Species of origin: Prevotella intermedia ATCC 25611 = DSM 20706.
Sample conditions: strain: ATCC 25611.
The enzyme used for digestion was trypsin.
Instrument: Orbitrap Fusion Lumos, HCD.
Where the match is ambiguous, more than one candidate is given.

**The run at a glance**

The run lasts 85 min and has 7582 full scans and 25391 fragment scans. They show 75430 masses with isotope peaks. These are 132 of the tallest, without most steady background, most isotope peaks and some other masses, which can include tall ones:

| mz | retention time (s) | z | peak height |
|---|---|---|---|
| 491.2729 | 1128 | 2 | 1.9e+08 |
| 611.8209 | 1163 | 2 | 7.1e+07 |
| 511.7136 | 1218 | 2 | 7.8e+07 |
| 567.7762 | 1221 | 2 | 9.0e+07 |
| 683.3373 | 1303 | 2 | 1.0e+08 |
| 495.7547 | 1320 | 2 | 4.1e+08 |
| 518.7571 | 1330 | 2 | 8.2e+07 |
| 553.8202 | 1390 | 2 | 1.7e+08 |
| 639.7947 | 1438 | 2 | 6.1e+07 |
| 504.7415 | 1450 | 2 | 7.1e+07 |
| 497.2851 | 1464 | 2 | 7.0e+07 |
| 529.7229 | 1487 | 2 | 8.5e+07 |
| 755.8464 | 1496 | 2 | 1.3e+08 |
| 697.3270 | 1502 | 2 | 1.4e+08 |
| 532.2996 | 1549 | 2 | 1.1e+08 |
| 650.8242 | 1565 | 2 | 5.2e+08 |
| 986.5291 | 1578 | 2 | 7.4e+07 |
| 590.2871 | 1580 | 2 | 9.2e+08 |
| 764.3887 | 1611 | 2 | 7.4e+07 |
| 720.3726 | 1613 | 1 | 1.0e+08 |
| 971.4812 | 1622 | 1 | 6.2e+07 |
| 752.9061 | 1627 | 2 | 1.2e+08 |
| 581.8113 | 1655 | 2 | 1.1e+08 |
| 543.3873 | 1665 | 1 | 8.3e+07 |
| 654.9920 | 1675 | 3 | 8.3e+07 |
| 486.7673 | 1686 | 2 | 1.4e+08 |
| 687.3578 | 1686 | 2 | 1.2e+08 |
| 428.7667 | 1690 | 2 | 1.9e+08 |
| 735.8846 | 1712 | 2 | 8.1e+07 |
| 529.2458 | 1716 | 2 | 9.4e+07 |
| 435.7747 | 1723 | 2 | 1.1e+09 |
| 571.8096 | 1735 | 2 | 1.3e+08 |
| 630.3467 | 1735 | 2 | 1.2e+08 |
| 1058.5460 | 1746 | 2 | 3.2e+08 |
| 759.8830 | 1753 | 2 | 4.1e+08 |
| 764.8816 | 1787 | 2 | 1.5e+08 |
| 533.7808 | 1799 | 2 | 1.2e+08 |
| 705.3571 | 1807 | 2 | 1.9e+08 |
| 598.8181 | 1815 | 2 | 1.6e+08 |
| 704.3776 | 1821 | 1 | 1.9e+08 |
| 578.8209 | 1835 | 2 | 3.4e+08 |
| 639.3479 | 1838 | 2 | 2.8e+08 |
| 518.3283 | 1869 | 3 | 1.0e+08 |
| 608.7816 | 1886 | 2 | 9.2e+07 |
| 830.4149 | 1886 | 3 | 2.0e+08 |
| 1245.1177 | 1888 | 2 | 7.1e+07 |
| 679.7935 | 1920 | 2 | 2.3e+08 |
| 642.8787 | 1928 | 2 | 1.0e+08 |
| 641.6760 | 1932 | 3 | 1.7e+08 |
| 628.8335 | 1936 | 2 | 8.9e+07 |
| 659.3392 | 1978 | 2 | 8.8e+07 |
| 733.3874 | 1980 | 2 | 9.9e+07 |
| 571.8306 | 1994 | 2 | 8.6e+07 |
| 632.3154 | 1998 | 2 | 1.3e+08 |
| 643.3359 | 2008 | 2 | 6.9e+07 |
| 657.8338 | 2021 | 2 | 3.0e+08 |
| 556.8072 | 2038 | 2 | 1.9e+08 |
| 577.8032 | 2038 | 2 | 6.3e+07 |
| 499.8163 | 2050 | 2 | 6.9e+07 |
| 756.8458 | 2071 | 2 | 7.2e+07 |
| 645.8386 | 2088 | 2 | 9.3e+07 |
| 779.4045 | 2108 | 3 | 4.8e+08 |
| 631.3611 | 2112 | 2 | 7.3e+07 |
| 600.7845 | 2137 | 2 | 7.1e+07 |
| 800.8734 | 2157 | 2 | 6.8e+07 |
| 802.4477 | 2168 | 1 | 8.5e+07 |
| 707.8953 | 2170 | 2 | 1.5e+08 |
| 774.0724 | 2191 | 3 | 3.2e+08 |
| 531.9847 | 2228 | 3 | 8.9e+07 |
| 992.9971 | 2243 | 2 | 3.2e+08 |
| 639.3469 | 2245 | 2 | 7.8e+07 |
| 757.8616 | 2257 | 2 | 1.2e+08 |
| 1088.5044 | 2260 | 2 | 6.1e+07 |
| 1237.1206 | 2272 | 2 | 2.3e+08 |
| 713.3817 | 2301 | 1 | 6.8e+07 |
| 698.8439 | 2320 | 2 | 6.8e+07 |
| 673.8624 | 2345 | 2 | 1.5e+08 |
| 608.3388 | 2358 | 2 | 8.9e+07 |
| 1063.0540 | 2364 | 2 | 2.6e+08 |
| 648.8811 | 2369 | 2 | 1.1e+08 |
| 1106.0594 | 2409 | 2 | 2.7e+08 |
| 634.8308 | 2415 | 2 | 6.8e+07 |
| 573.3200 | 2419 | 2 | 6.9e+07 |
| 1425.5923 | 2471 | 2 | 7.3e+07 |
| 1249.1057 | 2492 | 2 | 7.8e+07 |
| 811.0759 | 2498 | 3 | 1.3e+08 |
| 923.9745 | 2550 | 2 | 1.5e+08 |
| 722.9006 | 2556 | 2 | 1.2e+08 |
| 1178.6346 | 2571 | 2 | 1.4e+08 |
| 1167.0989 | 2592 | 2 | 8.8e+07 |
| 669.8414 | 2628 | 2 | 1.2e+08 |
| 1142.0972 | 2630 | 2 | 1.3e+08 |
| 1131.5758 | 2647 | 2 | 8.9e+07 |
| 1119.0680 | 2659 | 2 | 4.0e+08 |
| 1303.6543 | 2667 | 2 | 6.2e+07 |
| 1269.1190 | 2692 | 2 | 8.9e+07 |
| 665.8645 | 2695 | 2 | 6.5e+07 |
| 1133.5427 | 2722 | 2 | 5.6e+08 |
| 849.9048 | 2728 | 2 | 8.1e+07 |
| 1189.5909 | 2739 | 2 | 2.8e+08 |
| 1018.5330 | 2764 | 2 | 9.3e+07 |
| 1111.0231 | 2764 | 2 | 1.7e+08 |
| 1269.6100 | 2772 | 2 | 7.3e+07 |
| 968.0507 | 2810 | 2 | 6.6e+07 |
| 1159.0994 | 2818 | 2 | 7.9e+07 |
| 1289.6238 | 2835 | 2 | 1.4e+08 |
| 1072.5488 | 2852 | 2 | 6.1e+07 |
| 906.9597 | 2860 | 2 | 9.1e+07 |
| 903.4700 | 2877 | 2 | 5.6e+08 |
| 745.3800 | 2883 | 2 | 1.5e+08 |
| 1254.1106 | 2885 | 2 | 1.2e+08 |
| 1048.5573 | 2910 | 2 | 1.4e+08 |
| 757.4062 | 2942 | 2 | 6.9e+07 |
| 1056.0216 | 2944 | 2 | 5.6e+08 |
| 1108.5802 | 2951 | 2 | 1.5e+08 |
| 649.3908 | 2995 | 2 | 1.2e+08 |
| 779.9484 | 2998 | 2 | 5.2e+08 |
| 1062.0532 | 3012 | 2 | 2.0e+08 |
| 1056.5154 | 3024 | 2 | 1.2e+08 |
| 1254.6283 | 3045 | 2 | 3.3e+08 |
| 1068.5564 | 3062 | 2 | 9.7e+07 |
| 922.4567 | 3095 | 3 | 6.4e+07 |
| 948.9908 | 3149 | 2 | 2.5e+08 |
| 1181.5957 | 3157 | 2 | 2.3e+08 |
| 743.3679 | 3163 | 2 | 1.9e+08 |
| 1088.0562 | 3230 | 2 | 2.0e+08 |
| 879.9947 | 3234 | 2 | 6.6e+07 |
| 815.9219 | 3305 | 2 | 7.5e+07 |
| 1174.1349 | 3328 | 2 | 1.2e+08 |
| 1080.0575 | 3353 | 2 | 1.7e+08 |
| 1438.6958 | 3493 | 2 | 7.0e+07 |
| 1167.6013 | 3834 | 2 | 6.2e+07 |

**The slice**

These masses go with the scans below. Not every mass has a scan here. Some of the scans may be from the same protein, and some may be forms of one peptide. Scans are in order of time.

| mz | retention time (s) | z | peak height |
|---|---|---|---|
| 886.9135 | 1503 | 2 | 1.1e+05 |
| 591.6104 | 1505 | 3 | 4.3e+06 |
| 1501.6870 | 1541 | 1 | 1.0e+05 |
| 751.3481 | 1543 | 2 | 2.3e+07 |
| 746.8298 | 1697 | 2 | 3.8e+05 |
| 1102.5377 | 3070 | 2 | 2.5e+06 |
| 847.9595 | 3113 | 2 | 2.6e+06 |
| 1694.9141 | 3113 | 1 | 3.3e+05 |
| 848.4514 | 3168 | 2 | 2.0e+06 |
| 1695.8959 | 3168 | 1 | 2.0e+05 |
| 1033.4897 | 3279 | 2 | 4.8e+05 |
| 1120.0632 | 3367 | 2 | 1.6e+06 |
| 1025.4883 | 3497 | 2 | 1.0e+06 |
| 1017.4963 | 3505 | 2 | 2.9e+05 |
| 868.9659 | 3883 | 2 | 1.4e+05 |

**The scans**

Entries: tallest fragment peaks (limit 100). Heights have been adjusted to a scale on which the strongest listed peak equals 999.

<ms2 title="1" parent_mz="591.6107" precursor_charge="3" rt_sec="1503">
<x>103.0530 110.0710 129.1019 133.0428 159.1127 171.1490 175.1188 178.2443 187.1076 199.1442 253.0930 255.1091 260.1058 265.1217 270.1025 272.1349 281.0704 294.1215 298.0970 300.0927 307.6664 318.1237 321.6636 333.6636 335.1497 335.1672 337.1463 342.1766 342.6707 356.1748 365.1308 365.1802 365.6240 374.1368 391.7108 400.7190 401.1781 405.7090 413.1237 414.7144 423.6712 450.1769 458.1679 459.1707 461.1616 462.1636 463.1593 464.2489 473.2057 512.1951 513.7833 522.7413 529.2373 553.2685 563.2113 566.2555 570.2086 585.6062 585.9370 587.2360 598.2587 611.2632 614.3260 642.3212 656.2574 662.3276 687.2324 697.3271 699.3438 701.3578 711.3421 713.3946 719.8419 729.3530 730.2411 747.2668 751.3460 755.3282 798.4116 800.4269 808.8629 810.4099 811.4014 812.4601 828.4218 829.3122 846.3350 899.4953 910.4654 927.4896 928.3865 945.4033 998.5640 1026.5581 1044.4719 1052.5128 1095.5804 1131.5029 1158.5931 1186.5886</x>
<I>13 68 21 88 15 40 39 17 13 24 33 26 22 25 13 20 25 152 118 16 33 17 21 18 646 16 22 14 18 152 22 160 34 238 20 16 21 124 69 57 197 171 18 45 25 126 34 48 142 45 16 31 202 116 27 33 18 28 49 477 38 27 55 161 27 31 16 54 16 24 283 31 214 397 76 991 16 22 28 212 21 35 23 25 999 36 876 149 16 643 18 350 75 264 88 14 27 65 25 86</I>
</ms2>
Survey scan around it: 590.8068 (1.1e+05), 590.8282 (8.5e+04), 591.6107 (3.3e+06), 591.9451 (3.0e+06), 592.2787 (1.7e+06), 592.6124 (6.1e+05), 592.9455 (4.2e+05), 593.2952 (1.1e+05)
Candidates:
  DREQISVVVC[+57.0215]HDC[+57.0215]R, almost certain
Protein: Phosphoglucomutase (CTI16_10805, A0AAJ3RIC5)
Marked peaks: 110.07 [immonium H] | 133.04 [immonium C(cam)] | 159.11 [internal SV-CO] | 171.15 [internal VV-CO] | 175.12 [y1] | 187.11 [internal SV] | 199.14 [internal VV] | 253.09 [internal HD] | 255.11 [b2-NH3] | 260.11 [internal VC[+57.0215]] | 265.12 [b4²⁺] | 270.10 [internal C[+57.0215]H-CO] | 272.13 [b2] | 294.12 [y4²⁺] | 298.10 [internal C[+57.0215]H] | 318.12 [y2-NH3] | 321.66 [b5²⁺] | 335.15 [y2] | 356.17 [b6-H2O²⁺] | 365.13 [y5-H2O²⁺] | 365.18 [b6²⁺] | 365.62 [y5-NH3²⁺] | 374.14 [y5²⁺] | 401.18 [b3] | 405.71 [b7-H2O²⁺] | 413.12 [internal C[+57.0215]HD] | 414.71 [b7²⁺] | 423.67 [y6²⁺] | 450.18 [y3] | 464.25 [b8²⁺] | 473.21 [y7²⁺] | 512.20 [internal VC[+57.0215]HD] | 513.78 [b9²⁺] | 522.74 [y8²⁺] | 529.24 [b4] | 553.27 [y13³⁺] | 566.26 [y9²⁺] | 570.21 [y4-NH3] | 585.61 [parent-H2O³⁺] | 585.94 [parent-NH3³⁺] | 587.24 [y4] | 614.33 [a5] | 642.32 [b5] | 662.33 [b11²⁺] | 701.36 [a6] | 711.34 [b6-H2O] | 719.84 [b12²⁺] | 729.35 [b6] | 730.24 [y5-NH3] | 747.27 [y5] | 751.35 [y12²⁺] | 800.43 [a7] | 810.41 [b7-H2O] | 811.40 [b7-NH3] | 828.42 [b7] | 829.31 [y6-NH3] | 846.34 [y6] | 899.50 [a8] | 910.47 [b8-NH3] | 927.49 [b8] | 945.40 [y7] | 998.56 [a9] | 1026.56 [b9] | 1044.47 [y8] | 1131.50 [y9] | 1158.59 [a10] | 1186.59 [b10]

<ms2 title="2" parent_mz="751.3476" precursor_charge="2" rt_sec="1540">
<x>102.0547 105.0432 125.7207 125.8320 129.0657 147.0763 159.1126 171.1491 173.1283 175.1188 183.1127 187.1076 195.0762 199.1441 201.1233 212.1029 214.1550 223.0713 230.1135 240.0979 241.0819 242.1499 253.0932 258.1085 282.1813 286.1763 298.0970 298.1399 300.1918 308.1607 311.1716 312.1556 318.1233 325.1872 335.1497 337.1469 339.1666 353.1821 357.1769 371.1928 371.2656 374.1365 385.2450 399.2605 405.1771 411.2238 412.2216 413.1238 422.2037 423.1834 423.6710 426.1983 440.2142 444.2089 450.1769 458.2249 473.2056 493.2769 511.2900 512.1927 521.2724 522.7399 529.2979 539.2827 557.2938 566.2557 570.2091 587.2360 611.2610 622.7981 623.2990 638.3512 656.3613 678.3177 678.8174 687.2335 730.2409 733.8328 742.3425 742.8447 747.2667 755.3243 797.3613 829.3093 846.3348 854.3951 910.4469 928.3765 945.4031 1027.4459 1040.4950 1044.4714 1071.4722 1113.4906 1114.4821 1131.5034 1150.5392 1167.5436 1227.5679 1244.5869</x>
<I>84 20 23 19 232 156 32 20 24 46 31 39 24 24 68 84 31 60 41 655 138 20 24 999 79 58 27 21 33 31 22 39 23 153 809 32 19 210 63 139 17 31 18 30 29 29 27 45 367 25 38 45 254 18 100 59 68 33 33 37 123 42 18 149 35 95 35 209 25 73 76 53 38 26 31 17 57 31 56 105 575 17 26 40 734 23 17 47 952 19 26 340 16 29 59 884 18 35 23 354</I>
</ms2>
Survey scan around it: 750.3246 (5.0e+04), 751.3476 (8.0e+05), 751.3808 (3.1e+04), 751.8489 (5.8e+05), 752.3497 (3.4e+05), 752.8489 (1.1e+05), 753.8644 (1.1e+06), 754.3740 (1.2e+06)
Against scan 1, this peptide measures about 271.13 Da lighter. Recurring here: that scan's y6, y6²⁺, y7, y7²⁺, y8, y8²⁺, y9 and y9²⁺. Moved by the same mass: that scan's b4 to 258.11 (b2 here), b5 to 371.19 (b3 here), b6 to 458.22 (b4 here), b7 to 557.29 (b5 here), b8 to 656.36 (b6 here).
Candidates:
  EQISVVVC[+57.0215]HDC[+57.0215]R, almost certain
Protein: Phosphoglucomutase (CTI16_10805, A0AAJ3RIC5)
Marked peaks: 102.05 [a1] | 159.11 [internal SV-CO] | 171.15 [internal VV-CO] | 173.13 [internal IS-CO] | 175.12 [y1] | 183.11 [internal IS-H2O] | 187.11 [internal SV] | 199.14 [internal VV] | 201.12 [internal IS] | 214.16 [internal QI-CO] | 230.11 [a2] | 240.10 [b2-H2O] | 241.08 [b2-NH3] | 242.15 [internal QI] | 253.09 [internal HD] | 258.11 [b2] | 282.18 [internal ISV-H2O] | 286.18 [internal SVV] | 298.10 [internal C[+57.0215]H] | 300.19 [internal ISV] | 318.12 [y2-NH3] | 335.15 [y2] | 353.18 [b3-H2O] | 371.19 [b3] | 385.25 [internal SVVV] | 399.26 [internal ISVV] | 413.12 [internal C[+57.0215]HD] | 423.67 [y6²⁺] | 440.21 [b4-H2O] | 450.18 [y3] | 458.22 [b4] | 473.21 [y7²⁺] | 512.19 [internal VC[+57.0215]HD] | 522.74 [y8²⁺] | 529.30 [a5] | 539.28 [b5-H2O] | 557.29 [b5] | 566.26 [y9²⁺] | 570.21 [y4-NH3] | 587.24 [y4] | 622.80 [y10²⁺] | 623.30 [y10²⁺+i] | 638.35 [b6-H2O] | 656.36 [b6] | 678.32 [y11-NH3²⁺] | 678.82 [y11-NH3²⁺+i] | 730.24 [y5-NH3] | 742.34 [parent-H2O²⁺] | 747.27 [y5] | 829.31 [y6-NH3] | 846.33 [y6] | 928.38 [y7-NH3] | 945.40 [y7] | 1027.45 [y8-NH3] | 1044.47 [y8] | 1113.49 [y9-H2O] | 1114.48 [y9-NH3] | 1131.50 [y9] | 1167.54 [b10] | 1227.57 [y10-NH3] | 1244.59 [y10]

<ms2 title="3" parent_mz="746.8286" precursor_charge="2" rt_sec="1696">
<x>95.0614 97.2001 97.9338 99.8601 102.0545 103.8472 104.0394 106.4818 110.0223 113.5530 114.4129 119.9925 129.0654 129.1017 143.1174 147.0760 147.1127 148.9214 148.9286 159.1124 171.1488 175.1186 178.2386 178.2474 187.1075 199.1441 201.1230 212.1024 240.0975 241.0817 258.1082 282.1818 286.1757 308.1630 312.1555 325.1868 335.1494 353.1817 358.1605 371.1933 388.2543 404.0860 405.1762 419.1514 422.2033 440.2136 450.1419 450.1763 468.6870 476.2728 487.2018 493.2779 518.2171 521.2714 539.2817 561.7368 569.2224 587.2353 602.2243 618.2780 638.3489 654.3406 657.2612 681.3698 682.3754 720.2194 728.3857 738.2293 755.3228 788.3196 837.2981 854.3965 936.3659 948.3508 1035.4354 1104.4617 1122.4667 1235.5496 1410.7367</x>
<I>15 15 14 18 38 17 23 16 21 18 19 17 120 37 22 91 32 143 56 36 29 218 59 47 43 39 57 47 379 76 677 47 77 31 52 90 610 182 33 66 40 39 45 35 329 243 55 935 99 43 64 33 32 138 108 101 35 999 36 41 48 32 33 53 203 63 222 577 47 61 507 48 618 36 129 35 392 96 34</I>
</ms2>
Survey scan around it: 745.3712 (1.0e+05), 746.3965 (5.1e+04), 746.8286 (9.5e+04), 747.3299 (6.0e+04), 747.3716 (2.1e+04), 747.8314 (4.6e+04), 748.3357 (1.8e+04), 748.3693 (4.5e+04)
Relative to scan 2, this peptide measures about 9.04 Da lighter. Shared peaks include scan 2's b2, b3, y1, y2, y3 and y4. Shifted by that mass, divided by the ion's charge: that scan's y5 to 738.23, y6 to 837.30, y6²⁺ to 419.15, y7 to 936.37, y7²⁺ to 468.69.
Candidates:
  EQISVVVC[+47.9847]HDC[+57.0215]R, highly likely
Protein: Phosphoglucomutase (CTI16_10805, A0AAJ3RIC5)
Marked peaks: 102.05 [a1] | 159.11 [internal SV-CO] | 171.15 [internal VV-CO] | 175.12 [y1] | 187.11 [internal SV] | 199.14 [internal VV] | 201.12 [internal IS] | 240.10 [b2-H2O] | 241.08 [b2-NH3] | 258.11 [b2] | 286.18 [internal SVV] | 335.15 [y2] | 353.18 [b3-H2O] | 371.19 [b3] | 404.09 [internal C[+47.9847]HD] | 419.15 [y6²⁺] | 440.21 [b4-H2O] | 450.18 [y3] | 468.69 [y7²⁺] | 518.22 [y8²⁺] | 539.28 [b5-H2O] | 561.74 [y9²⁺] | 569.22 [y4-H2O] | 587.24 [y4] | 618.28 [y10²⁺] | 638.35 [b6-H2O] | 720.22 [y5-H2O] | 738.23 [y5] | 837.30 [y6] | 936.37 [y7] | 1035.44 [y8] | 1104.46 [y9-H2O] | 1122.47 [y9] | 1235.55 [y10]

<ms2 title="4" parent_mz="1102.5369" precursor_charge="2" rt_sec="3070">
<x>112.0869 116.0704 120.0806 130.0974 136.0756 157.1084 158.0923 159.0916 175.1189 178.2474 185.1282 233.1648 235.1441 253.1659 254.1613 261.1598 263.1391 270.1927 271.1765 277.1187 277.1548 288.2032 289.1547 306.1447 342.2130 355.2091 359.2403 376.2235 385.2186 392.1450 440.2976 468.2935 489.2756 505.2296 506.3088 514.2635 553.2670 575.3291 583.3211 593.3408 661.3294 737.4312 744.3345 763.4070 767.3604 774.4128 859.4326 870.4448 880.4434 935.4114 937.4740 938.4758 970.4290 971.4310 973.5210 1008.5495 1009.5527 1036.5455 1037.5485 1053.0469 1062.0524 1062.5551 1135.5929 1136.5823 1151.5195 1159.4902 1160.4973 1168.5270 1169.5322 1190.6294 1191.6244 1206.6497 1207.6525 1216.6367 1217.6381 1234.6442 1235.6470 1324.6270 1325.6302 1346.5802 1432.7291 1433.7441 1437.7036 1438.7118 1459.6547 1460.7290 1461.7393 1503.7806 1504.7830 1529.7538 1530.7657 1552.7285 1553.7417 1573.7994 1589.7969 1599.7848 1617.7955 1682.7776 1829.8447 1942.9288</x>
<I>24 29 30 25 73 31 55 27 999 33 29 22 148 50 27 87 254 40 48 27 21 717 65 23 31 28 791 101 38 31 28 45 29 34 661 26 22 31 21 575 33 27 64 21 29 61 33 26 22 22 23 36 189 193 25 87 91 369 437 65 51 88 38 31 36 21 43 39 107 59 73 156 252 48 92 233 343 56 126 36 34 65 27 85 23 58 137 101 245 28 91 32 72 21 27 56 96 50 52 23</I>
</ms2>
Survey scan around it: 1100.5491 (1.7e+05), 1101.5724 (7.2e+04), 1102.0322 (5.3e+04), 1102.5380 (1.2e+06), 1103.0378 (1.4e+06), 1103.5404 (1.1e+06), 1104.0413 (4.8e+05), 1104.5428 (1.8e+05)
Candidates:
  VYLFEDLRPTPEC[+47.9847]SFAIR, highly likely
Protein: Phosphoglucomutase (CTI16_10805, A0AAJ3RIC5)
Marked peaks: 112.09 [immonium R-NH3] | 120.08 [immonium F] | 136.08 [immonium Y] | 157.11 [y1-H2O] | 158.09 [y1-NH3] | 175.12 [y1] | 185.13 [internal AI] | 233.16 [internal LF-CO] | 235.14 [a2] | 254.16 [internal RP] | 261.16 [internal LF] | 263.14 [b2] | 270.19 [y2-H2O] | 271.18 [y2-NH3] | 277.12 [internal FE] | 277.15 [internal YL] | 288.20 [y2] | 306.14 [internal SFA] | 342.21 [y3-NH3] | 355.21 [internal RPT] | 359.24 [y3] | 376.22 [b3] | 385.22 [internal DLR] | 392.15 [internal FED] | 468.29 [internal LRPT] | 505.23 [internal LFED] | 506.31 [y4] | 514.26 [internal EDLR] | 553.27 [internal YLFE] | 575.33 [y5-H2O] | 593.34 [y5] | 744.33 [y6] | 767.36 [b6] | 880.44 [b7] | 970.43 [y8] | 971.43 [y8+i] | 1008.55 [a8] | 1009.55 [a8+i] | 1036.55 [b8] | 1037.55 [b8+i] | 1168.53 [y10] | 1206.65 [a10] | 1216.64 [b10-H2O] | 1234.64 [b10] | 1235.65 [b10+i] | 1324.63 [y11] | 1437.70 [y12] | 1460.73 [b12] | 1552.73 [y13]

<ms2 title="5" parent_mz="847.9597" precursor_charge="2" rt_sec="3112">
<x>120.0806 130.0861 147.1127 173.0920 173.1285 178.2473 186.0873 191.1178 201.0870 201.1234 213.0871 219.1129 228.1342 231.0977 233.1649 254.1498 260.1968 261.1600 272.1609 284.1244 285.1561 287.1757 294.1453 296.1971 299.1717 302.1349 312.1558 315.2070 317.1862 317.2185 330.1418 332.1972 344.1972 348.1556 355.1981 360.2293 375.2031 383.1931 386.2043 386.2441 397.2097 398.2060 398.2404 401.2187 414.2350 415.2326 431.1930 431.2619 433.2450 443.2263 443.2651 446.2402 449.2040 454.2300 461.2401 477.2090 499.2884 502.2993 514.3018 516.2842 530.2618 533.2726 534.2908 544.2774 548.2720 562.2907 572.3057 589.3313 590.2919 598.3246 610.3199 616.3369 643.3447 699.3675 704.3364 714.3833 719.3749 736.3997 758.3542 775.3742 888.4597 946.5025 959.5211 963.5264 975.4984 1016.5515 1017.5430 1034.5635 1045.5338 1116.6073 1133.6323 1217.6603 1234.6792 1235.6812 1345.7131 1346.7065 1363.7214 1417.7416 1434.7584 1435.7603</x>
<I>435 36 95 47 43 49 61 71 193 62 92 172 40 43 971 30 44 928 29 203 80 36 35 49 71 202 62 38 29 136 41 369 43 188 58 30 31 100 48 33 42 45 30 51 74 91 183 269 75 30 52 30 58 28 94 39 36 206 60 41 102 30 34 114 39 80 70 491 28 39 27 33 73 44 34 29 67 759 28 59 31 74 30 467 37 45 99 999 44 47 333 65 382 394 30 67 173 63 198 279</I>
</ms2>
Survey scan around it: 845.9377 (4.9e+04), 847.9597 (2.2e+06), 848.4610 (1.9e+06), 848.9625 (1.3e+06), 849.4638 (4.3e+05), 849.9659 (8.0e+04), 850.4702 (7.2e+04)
Candidates:
  LFAETVANIFSANGIK, almost certain
Protein: Phosphoglucomutase (CTI16_10805, A0AAJ3RIC5)
Marked peaks: 120.08 [immonium F] | 130.09 [y1-NH3] | 147.11 [y1] | 173.09 [internal AE-CO] | 173.13 [internal TV-CO] | 186.09 [internal AN] | 191.12 [internal FA-CO] | 201.09 [internal AE] | 201.12 [internal TV] | 213.09 [internal ET-H2O] | 219.11 [internal FA] | 228.13 [internal NI] | 231.10 [internal ET] | 233.16 [a2] | 254.15 [internal TVA-H2O] | 260.20 [y2] | 261.16 [b2] | 272.16 [internal TVA] | 284.12 [internal AET-H2O] | 285.16 [internal VAN] | 299.17 [internal ANI] | 302.13 [internal AET] | 317.22 [y3] | 330.14 [internal SANG] | 332.20 [b3] | 348.16 [internal FAE] | 375.20 [internal NIF] | 386.20 [internal TVAN] | 398.24 [internal VANI] | 414.24 [y4-NH3] | 431.26 [y4] | 433.25 [a4] | 443.23 [b4-H2O] | 446.24 [internal ANIF] | 449.20 [internal FAET] | 461.24 [b4] | 502.30 [y5] | 534.29 [a5] | 544.28 [b5-H2O] | 562.29 [b5] | 572.31 [y6-NH3] | 589.33 [y6] | 643.34 [b6-H2O] | 714.38 [b7-H2O] | 719.37 [y7-NH3] | 736.40 [y7] | 946.50 [y9-NH3] | 959.52 [b9] | 963.53 [y9] | 1016.55 [y10-H2O] | 1017.54 [y10-NH3] | 1034.56 [y10] | 1116.61 [y11-NH3] | 1133.63 [y11] | 1217.66 [y12-NH3] | 1234.68 [y12] | 1235.68 [y12+i] | 1345.71 [y13-H2O] | 1346.71 [y13-NH3] | 1363.72 [y13] | 1417.74 [y14-NH3] | 1434.76 [y14] | 1435.76 [y14+i]

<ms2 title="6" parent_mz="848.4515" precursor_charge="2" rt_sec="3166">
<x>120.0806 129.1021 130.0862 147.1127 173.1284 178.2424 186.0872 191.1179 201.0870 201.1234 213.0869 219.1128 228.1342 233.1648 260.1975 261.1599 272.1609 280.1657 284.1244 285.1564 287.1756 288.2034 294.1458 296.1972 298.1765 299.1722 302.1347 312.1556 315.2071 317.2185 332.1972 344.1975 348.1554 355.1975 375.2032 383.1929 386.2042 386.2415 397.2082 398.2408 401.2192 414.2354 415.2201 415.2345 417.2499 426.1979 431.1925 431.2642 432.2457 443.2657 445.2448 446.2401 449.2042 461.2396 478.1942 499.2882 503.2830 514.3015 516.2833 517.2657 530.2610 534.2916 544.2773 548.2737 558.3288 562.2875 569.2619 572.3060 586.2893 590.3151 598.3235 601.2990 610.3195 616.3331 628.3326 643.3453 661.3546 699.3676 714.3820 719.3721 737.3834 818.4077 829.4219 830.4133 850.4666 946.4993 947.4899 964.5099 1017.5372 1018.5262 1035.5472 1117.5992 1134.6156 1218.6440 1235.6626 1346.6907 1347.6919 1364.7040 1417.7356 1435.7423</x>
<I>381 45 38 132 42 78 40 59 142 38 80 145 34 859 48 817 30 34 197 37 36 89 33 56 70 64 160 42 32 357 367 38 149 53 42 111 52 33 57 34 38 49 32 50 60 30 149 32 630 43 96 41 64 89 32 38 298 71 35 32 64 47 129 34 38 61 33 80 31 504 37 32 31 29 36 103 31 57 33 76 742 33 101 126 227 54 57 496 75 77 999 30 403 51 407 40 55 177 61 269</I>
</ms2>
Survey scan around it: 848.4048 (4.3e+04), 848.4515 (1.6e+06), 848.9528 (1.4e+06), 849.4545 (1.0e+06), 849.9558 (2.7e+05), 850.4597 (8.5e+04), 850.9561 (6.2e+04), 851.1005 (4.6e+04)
Relative to scan 5, the neutral mass is about 0.98 Da heavier. Shared peaks include scan 5's b2, b3, b4, b5, y1, y2 and y3. Moved by the same mass: scan 5's y4 to 432.25, y5 to 503.28, y6 to 590.32, y7 to 737.38, y9 to 964.51.
Candidates:
  LFAETVANIFSAN[+0.9840]GIK, almost certain
Protein: Phosphoglucomutase (CTI16_10805, A0AAJ3RIC5)
Marked peaks: 120.08 [immonium F] | 129.10 [y1-H2O] | 130.09 [y1-NH3] | 147.11 [y1] | 173.13 [internal TV-CO] | 186.09 [internal AN] | 191.12 [internal FA-CO] | 201.09 [internal AE] | 201.12 [internal TV] | 219.11 [internal FA] | 228.13 [internal NI] | 233.16 [a2] | 260.20 [y2] | 261.16 [b2] | 272.16 [internal TVA] | 284.12 [internal AET-H2O] | 285.16 [internal VAN] | 299.17 [internal ANI] | 302.13 [internal AET] | 317.22 [y3] | 332.20 [b3] | 348.16 [internal FAE] | 375.20 [internal NIF] | 386.20 [internal TVAN] | 398.24 [internal VANI] | 414.24 [y4-H2O] | 415.22 [y4-NH3] | 432.25 [y4] | 446.24 [internal ANIF] | 449.20 [internal FAET] | 461.24 [b4] | 503.28 [y5] | 534.29 [a5] | 544.28 [b5-H2O] | 562.29 [b5] | 572.31 [y6-H2O] | 590.32 [y6] | 643.35 [b6-H2O] | 661.35 [b6] | 714.38 [b7-H2O] | 719.37 [y7-H2O] | 737.38 [y7] | 850.47 [y8] | 946.50 [y9-H2O] | 947.49 [y9-NH3] | 964.51 [y9] | 1017.54 [y10-H2O] | 1018.53 [y10-NH3] | 1035.55 [y10] | 1117.60 [y11-NH3] | 1134.62 [y11] | 1218.64 [y12-NH3] | 1235.66 [y12] | 1346.69 [y13-H2O] | 1347.69 [y13-H2O+i] | 1364.70 [y13] | 1417.74 [y14-H2O] | 1435.74 [y14]

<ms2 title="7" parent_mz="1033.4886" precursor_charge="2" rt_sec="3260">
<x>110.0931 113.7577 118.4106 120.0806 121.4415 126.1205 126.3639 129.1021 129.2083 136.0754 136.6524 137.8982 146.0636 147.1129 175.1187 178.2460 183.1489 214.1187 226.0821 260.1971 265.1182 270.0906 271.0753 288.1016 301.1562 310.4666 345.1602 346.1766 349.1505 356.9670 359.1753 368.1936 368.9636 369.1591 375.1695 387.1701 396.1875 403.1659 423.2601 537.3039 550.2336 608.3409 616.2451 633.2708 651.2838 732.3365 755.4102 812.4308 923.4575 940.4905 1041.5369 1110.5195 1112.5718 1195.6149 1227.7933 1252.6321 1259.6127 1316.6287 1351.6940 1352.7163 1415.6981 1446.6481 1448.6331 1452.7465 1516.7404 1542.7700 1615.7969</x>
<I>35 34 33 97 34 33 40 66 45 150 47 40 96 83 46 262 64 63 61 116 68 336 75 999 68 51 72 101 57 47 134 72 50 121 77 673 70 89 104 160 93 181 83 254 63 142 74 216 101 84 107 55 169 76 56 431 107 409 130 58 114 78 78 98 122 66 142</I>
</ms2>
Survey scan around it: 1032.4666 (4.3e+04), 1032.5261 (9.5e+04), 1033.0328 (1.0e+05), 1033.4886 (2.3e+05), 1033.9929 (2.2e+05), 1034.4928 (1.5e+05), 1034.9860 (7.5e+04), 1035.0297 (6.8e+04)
Candidates:
  [+42.0106]-MNVYTVGM[+15.9949]ATQGFANYLK, about even
Protein: Phosphoglucomutase (CTI16_10805, A0AAJ3RIC5), if the peptide is right
Marked peaks: 120.08 [immonium F] | 129.10 [y1-H2O] | 136.08 [immonium Y] | 146.06 [a1] | 147.11 [y1] | 214.12 [internal NV] | 260.20 [y2] | 265.12 [internal YT] | 270.09 [b2-H2O] | 271.08 [b2-NH3] | 288.10 [b2] | 349.15 [internal ANY] | 359.18 [a3] | 369.16 [b3-H2O] | 375.17 [internal VGM[+15.9949]A] | 387.17 [b3] | 423.26 [y3] | 537.30 [y4] | 550.23 [b4] | 608.34 [y5] | 633.27 [b5-H2O] | 651.28 [b5] | 732.34 [b6-H2O] | 755.41 [y6] | 812.43 [y7] | 923.46 [y8-NH3] | 940.49 [y8] | 1041.54 [y9] | 1112.57 [y10] | 1195.61 [y11-CH4SO] | 1252.63 [y12-CH4SO] | 1259.61 [y11] | 1316.63 [y12] | 1351.69 [y13-CH4SO] | 1415.70 [y13] | 1452.75 [y14-CH4SO] | 1516.74 [y14]

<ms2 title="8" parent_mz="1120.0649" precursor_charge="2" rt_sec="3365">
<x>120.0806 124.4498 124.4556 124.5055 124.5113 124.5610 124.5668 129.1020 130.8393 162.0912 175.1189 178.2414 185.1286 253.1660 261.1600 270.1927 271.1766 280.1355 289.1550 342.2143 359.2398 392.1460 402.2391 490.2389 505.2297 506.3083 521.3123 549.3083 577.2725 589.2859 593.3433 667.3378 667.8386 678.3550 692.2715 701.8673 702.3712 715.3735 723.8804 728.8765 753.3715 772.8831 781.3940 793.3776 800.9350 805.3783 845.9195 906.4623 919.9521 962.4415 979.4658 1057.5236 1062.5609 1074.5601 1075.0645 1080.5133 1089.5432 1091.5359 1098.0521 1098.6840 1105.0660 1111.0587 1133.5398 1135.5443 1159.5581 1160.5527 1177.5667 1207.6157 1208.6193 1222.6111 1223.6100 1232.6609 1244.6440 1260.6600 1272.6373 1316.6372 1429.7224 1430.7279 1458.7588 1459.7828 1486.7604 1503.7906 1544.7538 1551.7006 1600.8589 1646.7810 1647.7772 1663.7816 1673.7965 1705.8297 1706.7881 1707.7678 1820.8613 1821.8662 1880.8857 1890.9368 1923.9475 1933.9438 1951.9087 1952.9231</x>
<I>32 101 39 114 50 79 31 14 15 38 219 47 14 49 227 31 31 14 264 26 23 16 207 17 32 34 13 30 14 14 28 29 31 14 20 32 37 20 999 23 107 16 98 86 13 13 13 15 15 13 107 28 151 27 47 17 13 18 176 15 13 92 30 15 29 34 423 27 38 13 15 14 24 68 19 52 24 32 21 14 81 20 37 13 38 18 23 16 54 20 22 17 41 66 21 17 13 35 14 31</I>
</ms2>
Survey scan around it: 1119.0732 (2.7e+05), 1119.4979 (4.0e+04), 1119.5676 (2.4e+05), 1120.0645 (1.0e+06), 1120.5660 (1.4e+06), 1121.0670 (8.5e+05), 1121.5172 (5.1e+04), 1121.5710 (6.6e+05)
Against scan 4, this peptide measures about 35.06 Da heavier. Recurring here: scan 4's y1, y3, y4 and y5.
Candidates:
  [+26.0157]-VYLFEDLRPTPEC[+57.0215]SFAIR, highly likely
Protein: Phosphoglucomutase (CTI16_10805, A0AAJ3RIC5)
Marked peaks: 120.08 [immonium F] | 175.12 [y1] | 185.13 [internal AI] | 261.16 [a2] | 270.19 [y2-H2O] | 271.18 [y2-NH3] | 289.16 [b2] | 342.21 [y3-NH3] | 359.24 [y3] | 392.15 [internal FED] | 402.24 [b3] | 505.23 [internal LFED] | 506.31 [y4] | 521.31 [a4] | 549.31 [b4] | 589.29 [y10²⁺] | 593.34 [y5] | 667.34 [y11²⁺] | 667.84 [y11²⁺+i] | 678.36 [b5] | 692.27 [internal PEC[+57.0215]SFA] | 715.37 [y12-NH3²⁺] | 723.88 [y12²⁺] | 753.37 [y6] | 772.88 [y13-NH3²⁺] | 781.39 [y13²⁺] | 793.38 [b6] | 845.92 [y14²⁺] | 906.46 [b7] | 962.44 [y8-NH3] | 979.47 [y8] | 1057.52 [y17²⁺] | 1062.56 [b8] | 1080.51 [y9] | 1111.06 [parent-H2O²⁺] | 1159.56 [y10-H2O] | 1160.55 [y10-H2O+i] | 1177.57 [y10] | 1232.66 [a10] | 1260.66 [b10] | 1316.64 [y11-NH3] | 1429.72 [y12-NH3] | 1430.73 [y12-NH3+i] | 1458.76 [a12] | 1486.76 [b12] | 1544.75 [y13-NH3] | 1646.78 [b13] | 1647.78 [b13+i] | 1673.80 [y14-NH3] | 1820.86 [y15-NH3] | 1821.87 [y15-NH3+i] | 1880.89 [b15]

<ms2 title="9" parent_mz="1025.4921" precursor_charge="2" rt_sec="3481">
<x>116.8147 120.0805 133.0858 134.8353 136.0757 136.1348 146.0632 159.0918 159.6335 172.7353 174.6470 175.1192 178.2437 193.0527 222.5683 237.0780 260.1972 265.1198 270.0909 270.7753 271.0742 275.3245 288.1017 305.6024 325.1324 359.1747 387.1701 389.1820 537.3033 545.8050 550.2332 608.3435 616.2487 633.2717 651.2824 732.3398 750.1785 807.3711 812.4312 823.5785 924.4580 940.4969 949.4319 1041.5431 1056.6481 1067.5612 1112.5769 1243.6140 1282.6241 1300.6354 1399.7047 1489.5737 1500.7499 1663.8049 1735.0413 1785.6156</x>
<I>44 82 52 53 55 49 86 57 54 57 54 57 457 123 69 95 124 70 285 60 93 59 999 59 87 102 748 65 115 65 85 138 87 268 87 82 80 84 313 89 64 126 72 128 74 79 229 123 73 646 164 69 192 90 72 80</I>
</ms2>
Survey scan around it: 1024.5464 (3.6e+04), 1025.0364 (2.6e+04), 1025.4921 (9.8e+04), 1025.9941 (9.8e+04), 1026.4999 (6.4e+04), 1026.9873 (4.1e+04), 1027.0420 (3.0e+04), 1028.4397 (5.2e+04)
Candidates:
  [+42.0106]-MNVYTVGMATQGFANYLK, more likely than not
Protein: Phosphoglucomutase (CTI16_10805, A0AAJ3RIC5), if the peptide is right
Marked peaks: 120.08 [immonium F] | 136.08 [immonium Y] | 146.06 [a1] | 260.20 [y2] | 265.12 [internal YT] | 270.09 [b2-H2O] | 271.07 [b2-NH3] | 288.10 [b2] | 359.17 [a3] | 387.17 [b3] | 537.30 [y4] | 550.23 [b4] | 608.34 [y5] | 633.27 [b5-H2O] | 651.28 [b5] | 732.34 [b6-H2O] | 807.37 [b7] | 812.43 [y7] | 940.50 [y8] | 1041.54 [y9] | 1112.58 [y10] | 1243.61 [y11] | 1282.62 [y12-H2O] | 1300.64 [y12] | 1399.70 [y13] | 1500.75 [y14] | 1663.80 [y15]

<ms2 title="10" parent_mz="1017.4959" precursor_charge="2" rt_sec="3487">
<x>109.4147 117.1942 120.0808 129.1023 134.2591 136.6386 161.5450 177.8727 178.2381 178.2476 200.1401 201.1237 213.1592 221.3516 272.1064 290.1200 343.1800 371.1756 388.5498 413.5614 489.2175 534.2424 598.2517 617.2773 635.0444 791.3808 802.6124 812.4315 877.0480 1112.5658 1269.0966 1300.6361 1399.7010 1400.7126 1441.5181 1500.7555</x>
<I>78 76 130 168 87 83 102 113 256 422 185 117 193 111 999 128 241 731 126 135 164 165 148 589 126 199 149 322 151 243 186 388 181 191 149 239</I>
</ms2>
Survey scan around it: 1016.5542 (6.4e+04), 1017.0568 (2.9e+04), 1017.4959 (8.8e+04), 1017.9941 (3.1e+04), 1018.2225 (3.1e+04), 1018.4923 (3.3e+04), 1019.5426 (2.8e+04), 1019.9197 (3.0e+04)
Candidates:
  [+26.0157]-MNVYTVGMATQGFANYLK, about even
Protein: Phosphoglucomutase (CTI16_10805, A0AAJ3RIC5), if the peptide is right
Marked peaks: 120.08 [immonium F] | 129.10 [y1-H2O] | 201.12 [internal TV] | 272.11 [b2] | 343.18 [a3] | 371.18 [b3] | 534.24 [b4] | 617.28 [b5-H2O] | 791.38 [b7] | 812.43 [y7] | 1112.57 [y10] | 1300.64 [y12] | 1399.70 [y13] | 1400.71 [y13+i] | 1500.76 [y14]

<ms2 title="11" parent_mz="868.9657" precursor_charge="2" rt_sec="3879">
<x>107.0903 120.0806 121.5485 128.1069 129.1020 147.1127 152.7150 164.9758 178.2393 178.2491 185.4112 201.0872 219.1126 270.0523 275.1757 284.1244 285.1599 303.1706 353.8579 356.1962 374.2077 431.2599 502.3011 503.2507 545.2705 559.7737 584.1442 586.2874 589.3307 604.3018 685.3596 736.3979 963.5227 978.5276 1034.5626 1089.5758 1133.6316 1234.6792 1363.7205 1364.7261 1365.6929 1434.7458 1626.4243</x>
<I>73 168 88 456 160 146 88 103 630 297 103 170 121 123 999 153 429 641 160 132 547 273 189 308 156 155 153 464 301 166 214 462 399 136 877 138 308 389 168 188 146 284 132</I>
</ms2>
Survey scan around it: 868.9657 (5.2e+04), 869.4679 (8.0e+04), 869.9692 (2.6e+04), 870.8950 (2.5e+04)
Compared with scan 5, the neutral mass is about 42.01 Da heavier. Recurring here: that scan's y5, y6, y7, y9, y10, y11, y12 and y13. Moved by the same mass: that scan's b2 to 303.17, b3 to 374.21, b4 to 503.25, b5 to 604.30.
Candidates:
  [+42.0106]-LFAETVANIFSANGIK, more likely than not
Protein: Phosphoglucomutase (CTI16_10805, A0AAJ3RIC5), if the peptide is right
Marked peaks: 120.08 [immonium F] | 128.11 [a1] | 129.10 [y1-H2O] | 147.11 [y1] | 201.09 [internal AE] | 219.11 [internal FA] | 275.18 [a2] | 285.16 [b2-H2O] | 303.17 [b2] | 356.20 [b3-H2O] | 374.21 [b3] | 431.26 [y4] | 502.30 [y5] | 503.25 [b4] | 586.29 [b5-H2O] | 589.33 [y6] | 604.30 [b5] | 685.36 [b6-H2O] | 736.40 [y7] | 963.52 [y9] | 1034.56 [y10] | 1133.63 [y11] | 1234.68 [y12] | 1363.72 [y13] | 1364.73 [y13+i]

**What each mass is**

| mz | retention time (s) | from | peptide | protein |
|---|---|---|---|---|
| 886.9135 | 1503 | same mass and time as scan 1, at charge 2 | DREQISVVVC[+57.0215]HDC[+57.0215]R | Phosphoglucomutase (A0AAJ3RIC5) |
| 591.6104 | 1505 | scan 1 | DREQISVVVC[+57.0215]HDC[+57.0215]R | Phosphoglucomutase (A0AAJ3RIC5) |
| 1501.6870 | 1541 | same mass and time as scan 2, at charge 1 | EQISVVVC[+57.0215]HDC[+57.0215]R | Phosphoglucomutase (A0AAJ3RIC5) |
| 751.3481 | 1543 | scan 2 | EQISVVVC[+57.0215]HDC[+57.0215]R | Phosphoglucomutase (A0AAJ3RIC5) |
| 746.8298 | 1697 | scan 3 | EQISVVVC[+47.9847]HDC[+57.0215]R | Phosphoglucomutase (A0AAJ3RIC5) |
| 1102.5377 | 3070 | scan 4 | VYLFEDLRPTPEC[+47.9847]SFAIR | Phosphoglucomutase (A0AAJ3RIC5) |
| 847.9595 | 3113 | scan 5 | LFAETVANIFSANGIK | Phosphoglucomutase (A0AAJ3RIC5) |
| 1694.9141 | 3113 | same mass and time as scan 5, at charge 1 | LFAETVANIFSANGIK | Phosphoglucomutase (A0AAJ3RIC5) |
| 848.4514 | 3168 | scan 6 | LFAETVANIFSAN[+0.9840]GIK | Phosphoglucomutase (A0AAJ3RIC5) |
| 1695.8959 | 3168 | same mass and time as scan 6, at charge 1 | LFAETVANIFSAN[+0.9840]GIK | Phosphoglucomutase (A0AAJ3RIC5) |
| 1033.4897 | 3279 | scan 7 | [+42.0106]-MNVYTVGM[+15.9949]ATQGFANYLK (uncertain) | Phosphoglucomutase (A0AAJ3RIC5), if the peptide is right |
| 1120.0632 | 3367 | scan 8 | [+26.0157]-VYLFEDLRPTPEC[+57.0215]SFAIR | Phosphoglucomutase (A0AAJ3RIC5) |
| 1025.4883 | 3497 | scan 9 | [+42.0106]-MNVYTVGMATQGFANYLK (uncertain) | Phosphoglucomutase (A0AAJ3RIC5), if the peptide is right |
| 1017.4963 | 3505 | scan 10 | [+26.0157]-MNVYTVGMATQGFANYLK (only a guess) | Phosphoglucomutase (A0AAJ3RIC5), if the peptide is right |
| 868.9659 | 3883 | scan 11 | [+42.0106]-LFAETVANIFSANGIK (uncertain) | Phosphoglucomutase (A0AAJ3RIC5), if the peptide is right |

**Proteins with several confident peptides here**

- Scans 1, 2, 3, 4, 5, 6 and 8: 4 peptides of Phosphoglucomutase (CTI16_10805, A0AAJ3RIC5). These scans cover residues 90-103 and 108-141 of its 581 residues. Scans 7, 9, 10 and 11 may belong here too.